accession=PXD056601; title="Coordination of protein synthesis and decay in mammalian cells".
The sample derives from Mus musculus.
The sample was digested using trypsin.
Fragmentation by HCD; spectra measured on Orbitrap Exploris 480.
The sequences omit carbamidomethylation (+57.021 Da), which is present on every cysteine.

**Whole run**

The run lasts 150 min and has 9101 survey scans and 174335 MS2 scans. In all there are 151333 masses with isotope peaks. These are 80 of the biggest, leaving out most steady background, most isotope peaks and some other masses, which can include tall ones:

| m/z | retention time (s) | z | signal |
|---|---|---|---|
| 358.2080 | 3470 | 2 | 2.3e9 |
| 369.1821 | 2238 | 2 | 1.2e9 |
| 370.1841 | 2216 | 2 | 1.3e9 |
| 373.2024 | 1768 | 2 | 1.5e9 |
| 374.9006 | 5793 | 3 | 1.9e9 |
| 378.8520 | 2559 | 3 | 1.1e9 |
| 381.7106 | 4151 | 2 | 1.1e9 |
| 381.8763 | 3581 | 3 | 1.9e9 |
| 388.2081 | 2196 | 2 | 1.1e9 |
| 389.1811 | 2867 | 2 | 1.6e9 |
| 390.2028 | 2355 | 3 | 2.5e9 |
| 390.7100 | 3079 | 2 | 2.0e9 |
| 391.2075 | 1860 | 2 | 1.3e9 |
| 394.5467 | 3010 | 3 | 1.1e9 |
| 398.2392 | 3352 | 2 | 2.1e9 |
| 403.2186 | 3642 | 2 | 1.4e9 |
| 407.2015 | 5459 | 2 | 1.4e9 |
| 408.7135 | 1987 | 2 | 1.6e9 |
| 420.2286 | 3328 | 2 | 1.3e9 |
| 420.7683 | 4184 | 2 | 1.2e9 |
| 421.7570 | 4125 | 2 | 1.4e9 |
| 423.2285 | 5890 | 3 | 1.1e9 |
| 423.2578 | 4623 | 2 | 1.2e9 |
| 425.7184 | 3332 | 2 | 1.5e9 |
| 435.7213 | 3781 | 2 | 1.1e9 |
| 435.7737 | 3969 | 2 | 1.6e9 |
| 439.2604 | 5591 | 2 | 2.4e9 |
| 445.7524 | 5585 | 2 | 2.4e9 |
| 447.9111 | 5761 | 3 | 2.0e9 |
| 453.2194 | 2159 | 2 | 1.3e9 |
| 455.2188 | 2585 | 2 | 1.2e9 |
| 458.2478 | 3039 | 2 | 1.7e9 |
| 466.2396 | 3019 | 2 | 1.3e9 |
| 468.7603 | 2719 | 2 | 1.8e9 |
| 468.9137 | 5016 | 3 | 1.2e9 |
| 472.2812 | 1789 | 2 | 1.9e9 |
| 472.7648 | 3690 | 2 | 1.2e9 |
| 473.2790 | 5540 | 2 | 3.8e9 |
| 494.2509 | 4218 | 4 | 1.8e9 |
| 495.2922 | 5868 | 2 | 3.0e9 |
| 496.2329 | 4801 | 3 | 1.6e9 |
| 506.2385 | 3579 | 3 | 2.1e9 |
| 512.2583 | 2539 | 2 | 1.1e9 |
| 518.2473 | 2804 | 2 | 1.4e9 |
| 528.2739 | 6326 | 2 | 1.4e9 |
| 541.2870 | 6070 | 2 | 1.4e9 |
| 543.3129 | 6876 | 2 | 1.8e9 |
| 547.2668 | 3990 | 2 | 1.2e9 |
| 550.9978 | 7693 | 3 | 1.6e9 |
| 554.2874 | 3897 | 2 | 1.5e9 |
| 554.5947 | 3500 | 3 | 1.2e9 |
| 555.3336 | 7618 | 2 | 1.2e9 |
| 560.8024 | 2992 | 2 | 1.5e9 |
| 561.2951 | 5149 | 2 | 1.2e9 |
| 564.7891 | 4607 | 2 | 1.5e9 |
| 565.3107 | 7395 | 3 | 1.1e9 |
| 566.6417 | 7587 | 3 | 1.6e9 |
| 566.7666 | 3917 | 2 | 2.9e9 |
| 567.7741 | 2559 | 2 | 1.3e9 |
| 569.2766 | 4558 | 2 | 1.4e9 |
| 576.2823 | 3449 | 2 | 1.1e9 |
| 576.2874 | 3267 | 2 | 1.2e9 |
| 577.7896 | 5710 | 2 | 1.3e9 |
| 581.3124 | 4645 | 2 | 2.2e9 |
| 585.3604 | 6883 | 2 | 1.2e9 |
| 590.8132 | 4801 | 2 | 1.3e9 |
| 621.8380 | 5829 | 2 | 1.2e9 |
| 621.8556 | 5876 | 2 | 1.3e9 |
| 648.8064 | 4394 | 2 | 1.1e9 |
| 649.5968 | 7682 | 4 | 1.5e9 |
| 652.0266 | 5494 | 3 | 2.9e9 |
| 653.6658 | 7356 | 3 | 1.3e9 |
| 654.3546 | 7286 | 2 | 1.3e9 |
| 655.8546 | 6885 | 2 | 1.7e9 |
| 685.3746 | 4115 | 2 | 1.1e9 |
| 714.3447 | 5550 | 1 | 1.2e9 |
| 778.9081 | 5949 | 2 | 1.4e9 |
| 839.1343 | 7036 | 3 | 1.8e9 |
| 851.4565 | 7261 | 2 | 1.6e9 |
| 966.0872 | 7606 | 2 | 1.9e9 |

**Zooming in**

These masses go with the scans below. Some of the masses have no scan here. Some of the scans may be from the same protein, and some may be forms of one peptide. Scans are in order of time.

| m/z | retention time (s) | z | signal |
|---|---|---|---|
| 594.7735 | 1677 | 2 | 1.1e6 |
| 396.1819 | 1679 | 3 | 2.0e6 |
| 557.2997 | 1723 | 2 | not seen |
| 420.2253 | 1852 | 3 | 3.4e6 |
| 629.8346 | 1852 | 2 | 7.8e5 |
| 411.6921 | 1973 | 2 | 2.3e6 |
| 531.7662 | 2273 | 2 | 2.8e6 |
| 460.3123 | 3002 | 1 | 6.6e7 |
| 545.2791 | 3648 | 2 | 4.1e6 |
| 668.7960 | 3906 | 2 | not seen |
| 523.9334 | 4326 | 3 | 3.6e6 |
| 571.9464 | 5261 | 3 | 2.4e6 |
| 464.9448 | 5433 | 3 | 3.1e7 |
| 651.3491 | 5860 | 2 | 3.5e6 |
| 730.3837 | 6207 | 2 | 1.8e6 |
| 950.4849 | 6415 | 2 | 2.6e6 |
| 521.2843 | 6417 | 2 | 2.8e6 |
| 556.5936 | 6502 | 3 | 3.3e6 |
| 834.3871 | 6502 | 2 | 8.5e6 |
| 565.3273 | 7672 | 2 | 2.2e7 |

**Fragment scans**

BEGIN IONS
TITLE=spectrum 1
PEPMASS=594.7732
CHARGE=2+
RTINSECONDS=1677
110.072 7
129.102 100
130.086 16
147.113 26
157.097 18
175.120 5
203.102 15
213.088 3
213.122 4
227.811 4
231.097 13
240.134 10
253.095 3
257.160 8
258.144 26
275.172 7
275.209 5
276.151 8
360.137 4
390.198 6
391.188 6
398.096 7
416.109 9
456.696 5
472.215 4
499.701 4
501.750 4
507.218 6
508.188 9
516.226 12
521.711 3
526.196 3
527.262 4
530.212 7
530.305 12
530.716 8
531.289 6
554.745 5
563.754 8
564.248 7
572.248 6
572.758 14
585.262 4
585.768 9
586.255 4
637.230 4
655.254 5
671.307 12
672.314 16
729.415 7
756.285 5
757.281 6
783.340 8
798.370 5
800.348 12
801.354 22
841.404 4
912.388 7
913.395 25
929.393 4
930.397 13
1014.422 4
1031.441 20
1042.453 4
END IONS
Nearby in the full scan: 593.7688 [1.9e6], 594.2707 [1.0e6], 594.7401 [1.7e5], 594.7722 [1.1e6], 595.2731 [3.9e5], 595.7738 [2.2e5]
Peak labels:
y1 +K	147.113
y2 +Q	275.172
y3 +D	390.198
y4 +H	527.262
y6 +GS	671.307
y7 +E	800.348
y8 +E	929.393
b2 +GV	157.097
b3 +T	258.144
b5 +EE	516.226
b9 2+	456.696
y1-NH3	130.086
y2-H2O	257.160
y9-NH3 2+	507.218
b3-H2O	240.134
a2	129.102
prec-NH3 2+	585.262
internal TE-CO	203.102
internal TE-H2O	213.088
internal TE	231.097
internal HD	253.095
internal TEE	360.137
Imm-H	110.072
prec-NH3 2+ isotope	585.768
y6 isotope	672.314
y7 isotope	801.354
y8 isotope	930.397
Putative peptide: GVTEEGSHDQK via the M+2 peak, 99%
Protein: Mediator of DNA damage checkpoint protein 1 (Mdc1, Q5PSV9)

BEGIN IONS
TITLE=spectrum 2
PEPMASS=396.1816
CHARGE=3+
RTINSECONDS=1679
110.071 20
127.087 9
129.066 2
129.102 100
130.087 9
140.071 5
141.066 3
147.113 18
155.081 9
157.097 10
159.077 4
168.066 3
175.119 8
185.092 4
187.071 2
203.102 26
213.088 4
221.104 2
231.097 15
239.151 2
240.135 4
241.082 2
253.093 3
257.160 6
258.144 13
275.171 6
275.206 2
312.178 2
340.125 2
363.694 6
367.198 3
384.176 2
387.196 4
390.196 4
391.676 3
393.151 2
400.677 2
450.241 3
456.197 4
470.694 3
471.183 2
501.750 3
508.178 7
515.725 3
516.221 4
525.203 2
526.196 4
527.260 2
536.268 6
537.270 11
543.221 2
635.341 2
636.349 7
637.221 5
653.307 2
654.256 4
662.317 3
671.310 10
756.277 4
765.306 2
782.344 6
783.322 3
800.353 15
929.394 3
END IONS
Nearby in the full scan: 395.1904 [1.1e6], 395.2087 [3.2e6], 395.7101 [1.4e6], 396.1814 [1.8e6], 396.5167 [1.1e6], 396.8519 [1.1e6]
Peak labels:
y1 +K	147.113
y2 +Q	275.171
y3 +D	390.196
y4 +H	527.260
y6 +GS	671.310
y7 +E	800.353
y7 2+	400.677
y8 +E	929.394
y9 2+ +T	515.725
b2 +GV	157.097
b3 +T	258.144
y1-NH3	130.087
y2-H2O	257.160
y7-H2O	782.344
y7-NH3	783.322
y7-H2O 2+	391.676
y8-H2O 2+	456.197
b3-H2O	240.135
a2	129.102
internal EG-CO	159.077
internal EG	187.071
internal TE-CO	203.102
internal TE-H2O	213.088
internal TE	231.097
internal HD	253.093
internal SHD	340.125
Imm-H	110.071
Putative peptide: GVTEEGSHDQK, 99%
Protein: Mediator of DNA damage checkpoint protein 1 (Mdc1, Q5PSV9)

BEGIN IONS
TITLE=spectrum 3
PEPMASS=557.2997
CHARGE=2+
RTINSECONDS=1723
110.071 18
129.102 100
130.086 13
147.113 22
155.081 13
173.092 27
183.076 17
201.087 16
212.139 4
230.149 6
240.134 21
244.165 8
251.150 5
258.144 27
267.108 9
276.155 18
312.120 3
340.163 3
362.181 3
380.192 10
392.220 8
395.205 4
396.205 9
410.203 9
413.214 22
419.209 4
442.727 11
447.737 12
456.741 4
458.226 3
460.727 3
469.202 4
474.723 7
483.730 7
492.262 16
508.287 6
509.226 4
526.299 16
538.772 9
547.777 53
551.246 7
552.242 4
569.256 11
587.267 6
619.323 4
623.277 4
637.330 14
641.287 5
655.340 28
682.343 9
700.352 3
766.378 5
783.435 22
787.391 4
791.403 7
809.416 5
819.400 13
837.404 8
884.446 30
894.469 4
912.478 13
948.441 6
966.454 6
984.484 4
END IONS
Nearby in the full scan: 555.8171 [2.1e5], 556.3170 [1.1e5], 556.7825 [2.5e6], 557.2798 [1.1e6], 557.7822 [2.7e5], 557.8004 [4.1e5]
Peak labels:
y1 +K	147.113
y2 +P	244.165
y7	787.391
y8 +P	884.446
y8 2+	442.727
b2 +TK	230.149
y1-H2O	129.102
y1-NH3	130.086
y6-H2O	655.340
b2-H2O	212.139
Putative peptide: TKPNQETAPK, 90%
Protein: Mediator of DNA damage checkpoint protein 1 (Mdc1, Q5PSV9)
Likely interfering peptide: EAEKELHEK [z=2] - b2 201.087, y2 276.155, y3 413.214, b4 458.226, y4 526.299, b5 587.267, b6 700.352, y6 783.435, b7 837.404, y7 912.478, b8 966.454

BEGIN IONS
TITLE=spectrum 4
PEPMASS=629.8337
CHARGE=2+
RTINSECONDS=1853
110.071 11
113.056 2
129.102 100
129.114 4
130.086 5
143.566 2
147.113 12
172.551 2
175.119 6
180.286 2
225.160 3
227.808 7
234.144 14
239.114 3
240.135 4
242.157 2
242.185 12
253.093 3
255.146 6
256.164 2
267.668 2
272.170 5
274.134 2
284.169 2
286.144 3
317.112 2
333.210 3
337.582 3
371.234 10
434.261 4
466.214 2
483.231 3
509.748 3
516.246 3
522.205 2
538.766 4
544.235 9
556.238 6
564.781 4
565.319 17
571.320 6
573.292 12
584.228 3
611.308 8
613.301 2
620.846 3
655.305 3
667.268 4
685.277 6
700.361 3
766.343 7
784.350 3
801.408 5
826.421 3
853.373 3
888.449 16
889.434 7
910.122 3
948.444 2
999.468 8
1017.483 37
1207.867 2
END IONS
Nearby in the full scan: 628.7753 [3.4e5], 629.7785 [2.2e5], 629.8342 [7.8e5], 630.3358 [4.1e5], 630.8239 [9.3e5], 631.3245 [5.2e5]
Peak labels:
y1 +K	147.113
y2 +S	234.144
y3 +V	333.210
y4 +T	434.261
y5 +H	571.320
y6 +E	700.361
y7 +T	801.408
y8 +S	888.449
y9 +E	1017.483
y10 2+ +K	573.292
b2 +LK	242.185
b3 +E	371.234
y1-H2O	129.102
y1-NH3	130.086
y9-H2O	999.468
y10-NH3 2+	564.781
b2-NH3	225.160
Imm-H	110.071
Putative peptide: LKESTEHTVSK, 99%
Protein: Chromosome-associated kinesin KIF4 (Kif4, P33174)

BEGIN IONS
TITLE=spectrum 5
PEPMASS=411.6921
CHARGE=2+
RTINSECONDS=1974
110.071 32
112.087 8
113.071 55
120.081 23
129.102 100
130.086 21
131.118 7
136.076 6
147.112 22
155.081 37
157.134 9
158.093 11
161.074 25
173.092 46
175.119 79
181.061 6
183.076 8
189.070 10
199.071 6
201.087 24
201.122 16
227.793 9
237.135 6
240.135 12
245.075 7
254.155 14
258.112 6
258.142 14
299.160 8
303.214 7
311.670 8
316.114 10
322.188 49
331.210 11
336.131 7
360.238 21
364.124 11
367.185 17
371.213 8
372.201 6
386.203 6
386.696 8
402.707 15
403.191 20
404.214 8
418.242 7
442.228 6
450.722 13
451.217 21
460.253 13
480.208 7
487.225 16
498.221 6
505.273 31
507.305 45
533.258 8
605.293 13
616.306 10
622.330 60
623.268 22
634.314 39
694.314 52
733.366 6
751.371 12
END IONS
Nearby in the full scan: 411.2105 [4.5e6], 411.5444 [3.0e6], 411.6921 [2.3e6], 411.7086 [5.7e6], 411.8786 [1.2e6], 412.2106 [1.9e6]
Peak labels:
y1 +R	175.119
y4 +TAA	418.242
y5 +S	505.273
y6 +E	634.314
b2 +GM	189.070
y1-NH3	158.093
y6-H2O	616.306
a2	161.074
Imm-R-NH3	112.087
Putative peptide: GMESTAAR, 98%
Protein: Chromosome-associated kinesin KIF4 (Kif4, P33174)

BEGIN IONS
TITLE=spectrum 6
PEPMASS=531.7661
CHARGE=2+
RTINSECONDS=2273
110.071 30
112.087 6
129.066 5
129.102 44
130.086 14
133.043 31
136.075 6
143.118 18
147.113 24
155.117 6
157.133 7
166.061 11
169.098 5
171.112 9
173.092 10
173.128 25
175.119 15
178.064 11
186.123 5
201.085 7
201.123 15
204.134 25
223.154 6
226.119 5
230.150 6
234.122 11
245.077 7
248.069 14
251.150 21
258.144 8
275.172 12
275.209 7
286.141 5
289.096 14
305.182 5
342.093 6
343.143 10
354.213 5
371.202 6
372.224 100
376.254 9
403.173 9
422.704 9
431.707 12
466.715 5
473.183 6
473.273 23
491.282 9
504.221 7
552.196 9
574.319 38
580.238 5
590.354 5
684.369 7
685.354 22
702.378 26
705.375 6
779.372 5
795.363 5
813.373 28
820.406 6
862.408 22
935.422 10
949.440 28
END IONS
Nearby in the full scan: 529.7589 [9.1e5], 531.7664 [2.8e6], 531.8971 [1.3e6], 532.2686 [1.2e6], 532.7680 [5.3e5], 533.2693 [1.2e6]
Peak labels:
y1 +K	147.113
y2 +G	204.134
y3 +A	275.172
y4 +P	372.224
y5 +T	473.273
y6 +T	574.319
y7 +Q	702.378
y8 +C	862.408
y8 2+	431.707
y9 +S	949.440
b2 +LS	201.123
y1-H2O	129.102
y1-NH3	130.086
y2-H2O	186.123
y3-NH3	258.144
y4-H2O	354.213
y7-H2O	684.369
y7-NH3	685.354
y8-H2O 2+	422.704
y9-NH3 2+	466.715
b3-H2O	343.143
a2	173.128
internal AG	129.066
internal PA	169.098
internal PAG	226.119
internal SC	248.069
internal CQ	289.096
Imm-C(cam)	133.043
Putative peptide: LSCQTTPAGK, 99%
Protein: Mediator of DNA damage checkpoint protein 1 (Mdc1, Q5PSV9)
Likely interfering peptide: VAEDDEDDDVDTKK [z=3] - b2 171.112, y2 275.209, y3 376.254, y4 491.282, y5 590.354, y6 705.375, y7 820.406

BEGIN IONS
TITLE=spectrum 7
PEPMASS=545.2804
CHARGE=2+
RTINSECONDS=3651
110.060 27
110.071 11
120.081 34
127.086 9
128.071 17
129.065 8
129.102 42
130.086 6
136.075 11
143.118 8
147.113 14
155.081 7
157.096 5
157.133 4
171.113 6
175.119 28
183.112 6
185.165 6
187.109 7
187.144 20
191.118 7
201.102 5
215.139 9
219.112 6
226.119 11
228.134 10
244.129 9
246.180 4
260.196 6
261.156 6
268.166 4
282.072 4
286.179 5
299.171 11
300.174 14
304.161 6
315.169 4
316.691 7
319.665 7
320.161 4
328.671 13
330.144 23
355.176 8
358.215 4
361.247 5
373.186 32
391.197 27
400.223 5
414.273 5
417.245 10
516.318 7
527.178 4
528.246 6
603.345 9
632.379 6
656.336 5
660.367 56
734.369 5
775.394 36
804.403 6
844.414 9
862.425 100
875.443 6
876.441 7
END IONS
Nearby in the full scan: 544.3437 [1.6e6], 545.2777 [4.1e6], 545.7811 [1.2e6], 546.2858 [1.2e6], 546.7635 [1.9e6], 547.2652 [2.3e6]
Peak labels:
y1 +R	175.119
y2 +E	304.161
y3 +L	417.245
y4 +V	516.318
y5 +S	603.345
y6 +G	660.367
y7 +D	775.394
y8 +S	862.425
b2 +AG	129.065
b3 +V	228.134
b4 +S	315.169
y3-NH3	400.223
y8-H2O	844.414
internal GVS-H2O	226.119
internal GVS	244.129
Putative peptide: AGVSDGSVLER, 99%
Protein: Mediator of DNA damage checkpoint protein 1 (Mdc1, Q5PSV9)

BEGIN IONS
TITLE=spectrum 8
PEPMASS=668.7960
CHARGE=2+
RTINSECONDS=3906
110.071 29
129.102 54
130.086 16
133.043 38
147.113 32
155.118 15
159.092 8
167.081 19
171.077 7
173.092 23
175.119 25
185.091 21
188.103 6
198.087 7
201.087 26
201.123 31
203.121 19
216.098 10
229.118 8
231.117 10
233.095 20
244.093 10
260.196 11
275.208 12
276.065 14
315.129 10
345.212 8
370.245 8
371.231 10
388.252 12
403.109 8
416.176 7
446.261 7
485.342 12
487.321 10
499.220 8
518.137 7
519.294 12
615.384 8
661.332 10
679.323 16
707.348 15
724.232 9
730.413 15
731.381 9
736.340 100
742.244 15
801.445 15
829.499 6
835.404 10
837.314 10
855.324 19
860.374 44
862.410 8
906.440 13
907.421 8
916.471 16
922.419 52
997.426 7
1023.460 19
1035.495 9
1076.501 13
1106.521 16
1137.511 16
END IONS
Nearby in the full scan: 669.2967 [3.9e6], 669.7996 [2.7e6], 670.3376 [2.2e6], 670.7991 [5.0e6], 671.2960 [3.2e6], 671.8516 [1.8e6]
Peak labels:
y1 +K	147.113
y2 +L	260.196
y3 +Q	388.252
y4 +V	487.321
y5 +Q	615.384
y6 +D	730.413
y7 +A	801.445
y8 +D	916.471
y9 +C	1076.501
y1-H2O	129.102
y1-NH3	130.086
y3-H2O	370.245
y3-NH3	371.231
b3-H2O	403.109
b4-H2O	518.137
a2	233.095
Imm-C(cam)	133.043
Putative peptide: EMCDADQVQLK, 99%
Protein: Chromosome-associated kinesin KIF4 (Kif4, P33174)

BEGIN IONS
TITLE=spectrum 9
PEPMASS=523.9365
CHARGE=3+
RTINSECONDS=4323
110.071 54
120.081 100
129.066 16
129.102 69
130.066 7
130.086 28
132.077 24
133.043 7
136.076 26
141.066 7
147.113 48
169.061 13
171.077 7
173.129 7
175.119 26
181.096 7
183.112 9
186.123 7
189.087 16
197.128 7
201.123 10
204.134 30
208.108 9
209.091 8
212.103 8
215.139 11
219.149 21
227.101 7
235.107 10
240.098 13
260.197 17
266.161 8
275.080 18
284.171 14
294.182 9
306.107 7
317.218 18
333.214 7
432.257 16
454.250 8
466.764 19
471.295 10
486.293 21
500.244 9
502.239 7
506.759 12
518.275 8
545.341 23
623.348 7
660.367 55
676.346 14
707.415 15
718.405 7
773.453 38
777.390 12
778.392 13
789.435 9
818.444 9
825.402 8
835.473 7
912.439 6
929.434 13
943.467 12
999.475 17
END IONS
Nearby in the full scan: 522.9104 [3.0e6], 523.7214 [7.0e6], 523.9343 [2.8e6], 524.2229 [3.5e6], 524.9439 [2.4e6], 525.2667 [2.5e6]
Peak labels:
y1 +K	147.113
y2 +L	260.197
y4 +PE	486.293
y5 +H	623.348
y7 +SD	825.402
y8 +S	912.439
y9 +S	999.475
y9 2+	500.244
y1-H2O	129.102
y1-NH3	130.086
b2-H2O	208.108
b2-NH3	209.091
b4-H2O	454.250
b9-H2O	929.434
Imm-H	110.071
Imm-F	120.081
Putative peptide: QPVFVSSSDHPELK, 99%
Protein: Chromosome-associated kinesin KIF4 (Kif4, P33174)

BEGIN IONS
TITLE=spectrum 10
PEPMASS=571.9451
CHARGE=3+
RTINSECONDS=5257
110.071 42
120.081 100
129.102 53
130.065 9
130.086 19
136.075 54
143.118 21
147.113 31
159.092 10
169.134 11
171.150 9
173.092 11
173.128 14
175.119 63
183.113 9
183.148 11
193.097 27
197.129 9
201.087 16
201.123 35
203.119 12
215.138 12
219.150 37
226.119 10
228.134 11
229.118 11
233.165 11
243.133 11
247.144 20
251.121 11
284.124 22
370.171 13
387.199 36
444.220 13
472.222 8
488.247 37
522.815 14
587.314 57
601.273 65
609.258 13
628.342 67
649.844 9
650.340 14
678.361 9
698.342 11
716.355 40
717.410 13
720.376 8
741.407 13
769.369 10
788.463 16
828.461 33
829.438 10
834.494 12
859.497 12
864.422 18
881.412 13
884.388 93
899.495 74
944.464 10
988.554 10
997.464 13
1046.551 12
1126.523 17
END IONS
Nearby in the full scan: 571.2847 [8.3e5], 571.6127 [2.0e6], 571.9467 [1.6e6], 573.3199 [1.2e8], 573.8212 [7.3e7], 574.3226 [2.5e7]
Peak labels:
y1 +R	175.119
y3 +PD	387.199
y4 +T	488.247
y5 +V	587.314
y6 +E	716.355
y7 +L	829.438
y8 +D	944.464
b3 +REW	472.222
b4 +E	601.273
b6 +PA	769.369
b7 +D	884.388
b8 +L	997.464
b9 +E	1126.523
y3-NH3	370.171
y6-H2O	698.342
internal PAD	284.124
Imm-W	159.092
Putative peptide: REWEPADLEVTPDR via the M+1 peak, 99%
Protein: Mediator of DNA damage checkpoint protein 1 (Mdc1, Q5PSV9)

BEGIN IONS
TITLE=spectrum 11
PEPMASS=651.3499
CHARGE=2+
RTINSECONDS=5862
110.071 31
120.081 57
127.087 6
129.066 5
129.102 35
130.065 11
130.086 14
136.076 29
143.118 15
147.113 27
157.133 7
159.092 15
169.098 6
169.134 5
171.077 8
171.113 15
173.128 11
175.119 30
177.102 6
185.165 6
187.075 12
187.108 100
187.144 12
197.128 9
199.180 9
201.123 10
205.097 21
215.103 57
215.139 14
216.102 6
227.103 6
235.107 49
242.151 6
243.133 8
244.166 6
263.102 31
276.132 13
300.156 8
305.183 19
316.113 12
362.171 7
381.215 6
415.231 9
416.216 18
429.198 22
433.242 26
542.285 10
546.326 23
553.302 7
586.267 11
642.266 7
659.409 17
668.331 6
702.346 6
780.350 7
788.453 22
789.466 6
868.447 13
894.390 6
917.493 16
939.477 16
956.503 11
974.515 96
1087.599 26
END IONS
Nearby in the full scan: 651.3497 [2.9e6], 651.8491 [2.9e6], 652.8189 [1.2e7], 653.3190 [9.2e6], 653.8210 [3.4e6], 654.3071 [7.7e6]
Peak labels:
y1 +K	147.113
y3 +GT	305.183
y4 +Q	433.242
y5 +I	546.326
y6 +L	659.409
y7 +E	788.453
y8 +E	917.493
y9 +G	974.515
y10 +I	1087.599
b2 +DV	215.103
y1-H2O	129.102
y1-NH3	130.086
y4-H2O	415.231
y4-NH3	416.216
y9-H2O	956.503
a2	187.108
internal IG-CO	143.118
internal IG	171.113
internal EL-CO	215.139
internal IQ	242.151
internal EL	243.133
internal IGE	300.156
internal GEE	316.113
internal IGEE	429.198
Putative peptide: DVIGEELIQGTK, 99%
Protein: Mediator of DNA damage checkpoint protein 1 (Mdc1, Q5PSV9)

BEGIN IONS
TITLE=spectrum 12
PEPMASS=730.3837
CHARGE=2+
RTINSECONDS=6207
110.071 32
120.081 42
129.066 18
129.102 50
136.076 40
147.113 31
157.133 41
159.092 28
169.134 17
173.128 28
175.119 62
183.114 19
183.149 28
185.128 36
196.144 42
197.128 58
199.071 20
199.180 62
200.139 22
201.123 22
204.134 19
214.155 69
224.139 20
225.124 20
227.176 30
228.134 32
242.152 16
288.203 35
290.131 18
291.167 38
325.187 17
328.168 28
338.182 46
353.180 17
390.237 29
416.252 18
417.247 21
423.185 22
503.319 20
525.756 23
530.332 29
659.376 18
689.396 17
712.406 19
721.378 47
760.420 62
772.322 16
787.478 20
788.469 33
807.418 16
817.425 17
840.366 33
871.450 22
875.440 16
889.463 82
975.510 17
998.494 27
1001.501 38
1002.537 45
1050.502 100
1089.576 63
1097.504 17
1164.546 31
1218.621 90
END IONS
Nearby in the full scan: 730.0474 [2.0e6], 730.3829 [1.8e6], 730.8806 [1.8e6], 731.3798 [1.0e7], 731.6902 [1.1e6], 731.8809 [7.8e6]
Peak labels:
y1 +R	175.119
y2 +L	288.203
y3 +E	417.247
y4 +L	530.332
y5 +E	659.376
y6 +T	760.420
y7 +E	889.463
y8 +L	1002.537
y9 +S	1089.576
y10 +E	1218.621
b2 +QI	242.152
y7-H2O	871.450
b2-H2O	224.139
b2-NH3	225.124
b3-H2O	353.180
a2	214.155
prec-H2O 2+	721.378
Putative peptide: QIESLETELELR, 99%
Protein: Chromosome-associated kinesin KIF4 (Kif4, P33174)
Likely interfering peptide: LLEASHAFEVSDTGNLIVSGK [z=3] - y1 147.113, y2 204.134, b2 227.176, y3 291.167, y4 390.237, y5 503.319, b9 998.494

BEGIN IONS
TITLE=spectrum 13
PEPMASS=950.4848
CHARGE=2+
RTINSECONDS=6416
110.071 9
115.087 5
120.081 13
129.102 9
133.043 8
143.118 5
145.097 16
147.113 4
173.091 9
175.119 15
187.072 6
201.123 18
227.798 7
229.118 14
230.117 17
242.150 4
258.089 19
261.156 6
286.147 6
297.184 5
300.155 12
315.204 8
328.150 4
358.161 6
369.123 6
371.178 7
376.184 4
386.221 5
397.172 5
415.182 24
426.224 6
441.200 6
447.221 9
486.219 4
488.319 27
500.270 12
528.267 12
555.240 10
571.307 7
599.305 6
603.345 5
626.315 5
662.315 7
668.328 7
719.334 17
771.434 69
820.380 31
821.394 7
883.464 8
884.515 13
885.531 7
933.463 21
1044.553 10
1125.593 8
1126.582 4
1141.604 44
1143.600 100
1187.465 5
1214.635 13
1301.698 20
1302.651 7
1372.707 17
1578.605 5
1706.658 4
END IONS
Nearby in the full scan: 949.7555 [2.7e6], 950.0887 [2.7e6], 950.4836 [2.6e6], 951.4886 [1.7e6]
Peak labels:
y1 +K	147.113
y3 +GG	261.156
y4 +D	376.184
y5 +A	447.221
y7 +SQ	662.315
y8 +G	719.334
y9 +T	820.380
y10 +I	933.463
y12 +PI	1143.600
y13 +A	1214.635
y15 +AS	1372.707
b2 +DL	229.118
b3 +E	358.161
b4 +G	415.182
b5 +L	528.267
b6 +A	599.305
y1-H2O	129.102
y12-H2O	1125.593
y12-NH3	1126.582
b4-H2O	397.172
b7-H2O	668.328
a2	201.123
a5	500.270
a6	571.307
internal EG	187.072
internal GLA	242.150
internal LEG	300.155
Putative peptide: DLEGLASAPIITGSQADGGK, 99%
Protein: Mediator of DNA damage checkpoint protein 1 (Mdc1, Q5PSV9)

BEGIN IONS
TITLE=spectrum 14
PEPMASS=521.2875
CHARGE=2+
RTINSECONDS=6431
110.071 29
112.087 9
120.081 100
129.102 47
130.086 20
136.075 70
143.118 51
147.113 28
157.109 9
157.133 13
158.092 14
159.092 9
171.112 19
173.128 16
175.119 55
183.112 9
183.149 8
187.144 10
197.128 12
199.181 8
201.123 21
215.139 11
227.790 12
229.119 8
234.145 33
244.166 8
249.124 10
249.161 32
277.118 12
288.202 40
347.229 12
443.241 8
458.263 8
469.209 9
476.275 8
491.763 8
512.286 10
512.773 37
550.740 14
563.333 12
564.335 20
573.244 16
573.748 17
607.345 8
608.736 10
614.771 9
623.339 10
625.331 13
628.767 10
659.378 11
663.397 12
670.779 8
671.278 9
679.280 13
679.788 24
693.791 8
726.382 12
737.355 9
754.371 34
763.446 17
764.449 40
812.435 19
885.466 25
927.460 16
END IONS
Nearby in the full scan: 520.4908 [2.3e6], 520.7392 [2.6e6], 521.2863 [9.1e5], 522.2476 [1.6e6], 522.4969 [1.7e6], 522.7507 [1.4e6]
Peak labels:
y1 +R	175.119
y2 +I	288.202
b5	625.331
b6 +E	754.371
y1-H2O	157.109
y1-NH3	158.092
b6-NH3	737.355
a6	726.382
prec-H2O 2+	512.286
prec-NH3 2+	512.773
Imm-R-NH3	112.087
Putative peptide: EPLEREIR, 90%
Protein: Mediator of DNA damage checkpoint protein 1 (Mdc1, Q5PSV9)

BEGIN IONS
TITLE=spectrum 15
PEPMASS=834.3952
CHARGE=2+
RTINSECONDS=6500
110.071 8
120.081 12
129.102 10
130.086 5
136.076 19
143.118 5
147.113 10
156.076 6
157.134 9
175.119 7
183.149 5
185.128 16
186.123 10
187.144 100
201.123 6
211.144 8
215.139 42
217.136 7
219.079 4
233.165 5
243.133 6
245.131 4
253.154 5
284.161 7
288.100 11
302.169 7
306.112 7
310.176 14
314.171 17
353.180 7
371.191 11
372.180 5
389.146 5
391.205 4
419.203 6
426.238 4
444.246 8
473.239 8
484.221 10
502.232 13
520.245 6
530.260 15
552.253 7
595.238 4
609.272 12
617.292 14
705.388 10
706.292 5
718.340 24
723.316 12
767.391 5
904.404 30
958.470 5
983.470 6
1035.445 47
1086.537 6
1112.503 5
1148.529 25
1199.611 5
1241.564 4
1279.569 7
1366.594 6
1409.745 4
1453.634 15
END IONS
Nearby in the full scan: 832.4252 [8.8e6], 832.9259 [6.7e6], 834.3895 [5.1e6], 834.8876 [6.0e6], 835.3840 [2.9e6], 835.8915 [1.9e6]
Peak labels:
y1 +K	147.113
y2 +Y	310.176
y3 +Y	473.239
y4 +G	530.260
y5 +S	617.292
y6 +T	718.340
y8 +AD	904.404
y9 +M	1035.445
y10 +I	1148.529
y11 +M	1279.569
y12 +S	1366.594
y13 +S	1453.634
b2 +TL	215.139
b3 +S	302.169
b5 +SM	520.245
y1-H2O	129.102
y1-NH3	130.086
b3-H2O	284.161
b4-H2O	371.191
b5-H2O	502.232
a2	187.144
internal LS	201.123
internal MI-CO	217.136
internal SM	219.079
internal MI	245.131
internal SSM-H2O	288.100
internal SSM	306.112
Imm-Y	136.076
Putative peptide: TLSSMIMADTSGYYK, 90%
Protein: Annexin A8 (Anxa8, O35640)

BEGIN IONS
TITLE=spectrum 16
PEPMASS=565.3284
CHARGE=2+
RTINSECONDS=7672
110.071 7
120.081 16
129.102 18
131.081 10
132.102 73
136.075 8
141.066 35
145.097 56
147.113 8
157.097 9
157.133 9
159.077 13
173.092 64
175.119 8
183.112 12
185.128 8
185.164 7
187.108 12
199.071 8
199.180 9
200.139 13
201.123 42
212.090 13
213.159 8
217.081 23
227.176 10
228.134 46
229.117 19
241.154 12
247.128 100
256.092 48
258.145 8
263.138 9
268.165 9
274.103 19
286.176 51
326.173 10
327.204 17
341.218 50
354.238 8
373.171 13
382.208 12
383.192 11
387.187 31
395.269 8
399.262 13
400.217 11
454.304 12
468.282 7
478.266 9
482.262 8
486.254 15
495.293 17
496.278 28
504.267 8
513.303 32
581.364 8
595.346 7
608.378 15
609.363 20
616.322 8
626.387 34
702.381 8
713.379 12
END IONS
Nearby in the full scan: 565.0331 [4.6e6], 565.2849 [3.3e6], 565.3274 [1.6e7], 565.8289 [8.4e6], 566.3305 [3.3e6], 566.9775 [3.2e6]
Peak labels:
y1 +L	132.102
y2 +D	247.128
y5 +VGT	504.267
b2 +TA	173.092
b3 +L	286.176
b4 +L	399.262
b5 +N	513.303
b6 +L	626.387
y2-H2O	229.117
y4-H2O	387.187
y5-H2O	486.254
y7-H2O	713.379
b3-H2O	268.165
b5-H2O	495.293
b5-NH3	496.278
b6-H2O	608.378
b6-NH3	609.363
a2	145.097
internal VG-CO	129.102
internal GT-CO	131.081
internal GT-H2O	141.066
internal VG	157.097
internal AL-CO	157.133
internal GT	159.077
internal AL	185.128
internal LV-CO	185.164
internal TD-H2O	199.071
internal LL-CO	199.180
internal LN-CO	200.139
internal LV	213.159
internal TD	217.081
internal LL	227.176
internal LN	228.134
internal GTD-H2O	256.092
internal VGT	258.145
internal GTD	274.103
internal NLV	327.204
internal LLN	341.218
internal VGTD	373.171
internal LLNL	454.304
Putative peptide: TALLNLVGTDL, 99%
Protein: Annexin A8 (Anxa8, O35640)

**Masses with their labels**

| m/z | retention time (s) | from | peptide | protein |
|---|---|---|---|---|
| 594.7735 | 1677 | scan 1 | GVTEEGSHDQK via the M+2 peak | Mdc1 |
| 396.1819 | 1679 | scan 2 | GVTEEGSHDQK | Mdc1 |
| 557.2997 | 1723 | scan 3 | TKPNQETAPK | Mdc1 |
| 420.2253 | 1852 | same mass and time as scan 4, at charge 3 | LKESTEHTVSK | Kif4 |
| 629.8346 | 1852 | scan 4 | LKESTEHTVSK | Kif4 |
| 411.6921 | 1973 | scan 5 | GMESTAAR | Kif4 |
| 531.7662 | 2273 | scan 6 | LSCQTTPAGK | Mdc1 |
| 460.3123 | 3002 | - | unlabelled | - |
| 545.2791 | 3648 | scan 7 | AGVSDGSVLER | Mdc1 |
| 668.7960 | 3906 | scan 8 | EMCDADQVQLK | Kif4 |
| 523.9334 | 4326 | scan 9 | QPVFVSSSDHPELK | Kif4 |
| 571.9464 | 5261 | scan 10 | REWEPADLEVTPDR via the M+1 peak | Mdc1 |
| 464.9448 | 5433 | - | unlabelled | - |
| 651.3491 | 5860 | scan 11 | DVIGEELIQGTK | Mdc1 |
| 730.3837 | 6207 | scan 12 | QIESLETELELR | Kif4 |
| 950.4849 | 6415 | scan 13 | DLEGLASAPIITGSQADGGK | Mdc1 |
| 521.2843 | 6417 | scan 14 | EPLEREIR | Mdc1 |
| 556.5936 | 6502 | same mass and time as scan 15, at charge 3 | TLSSMIMADTSGYYK | Anxa8 |
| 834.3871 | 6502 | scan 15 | TLSSMIMADTSGYYK | Anxa8 |
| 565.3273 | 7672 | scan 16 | TALLNLVGTDL | Anxa8 |

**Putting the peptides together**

- Scans 1, 2, 3, 6, 7, 10, 11, 13 and 14: 8 peptides of Mediator of DNA damage checkpoint protein 1 (Mdc1, Q5PSV9). These scans cover residues 280-290, 786-793, 802-813, 865-889, 905-924, 938-947 and 1503-1512 of its 1707 residues.
- Scans 4, 5, 8, 9 and 12: 5 peptides of Chromosome-associated kinesin KIF4 (Kif4, P33174). These scans cover residues 626-636, 736-743, 820-831 and 1169-1193 of its 1231 residues.
- Scans 15 and 16: 2 peptides of Annexin A8 (Anxa8, O35640). These scans cover residues 302-327 of its 327 residues.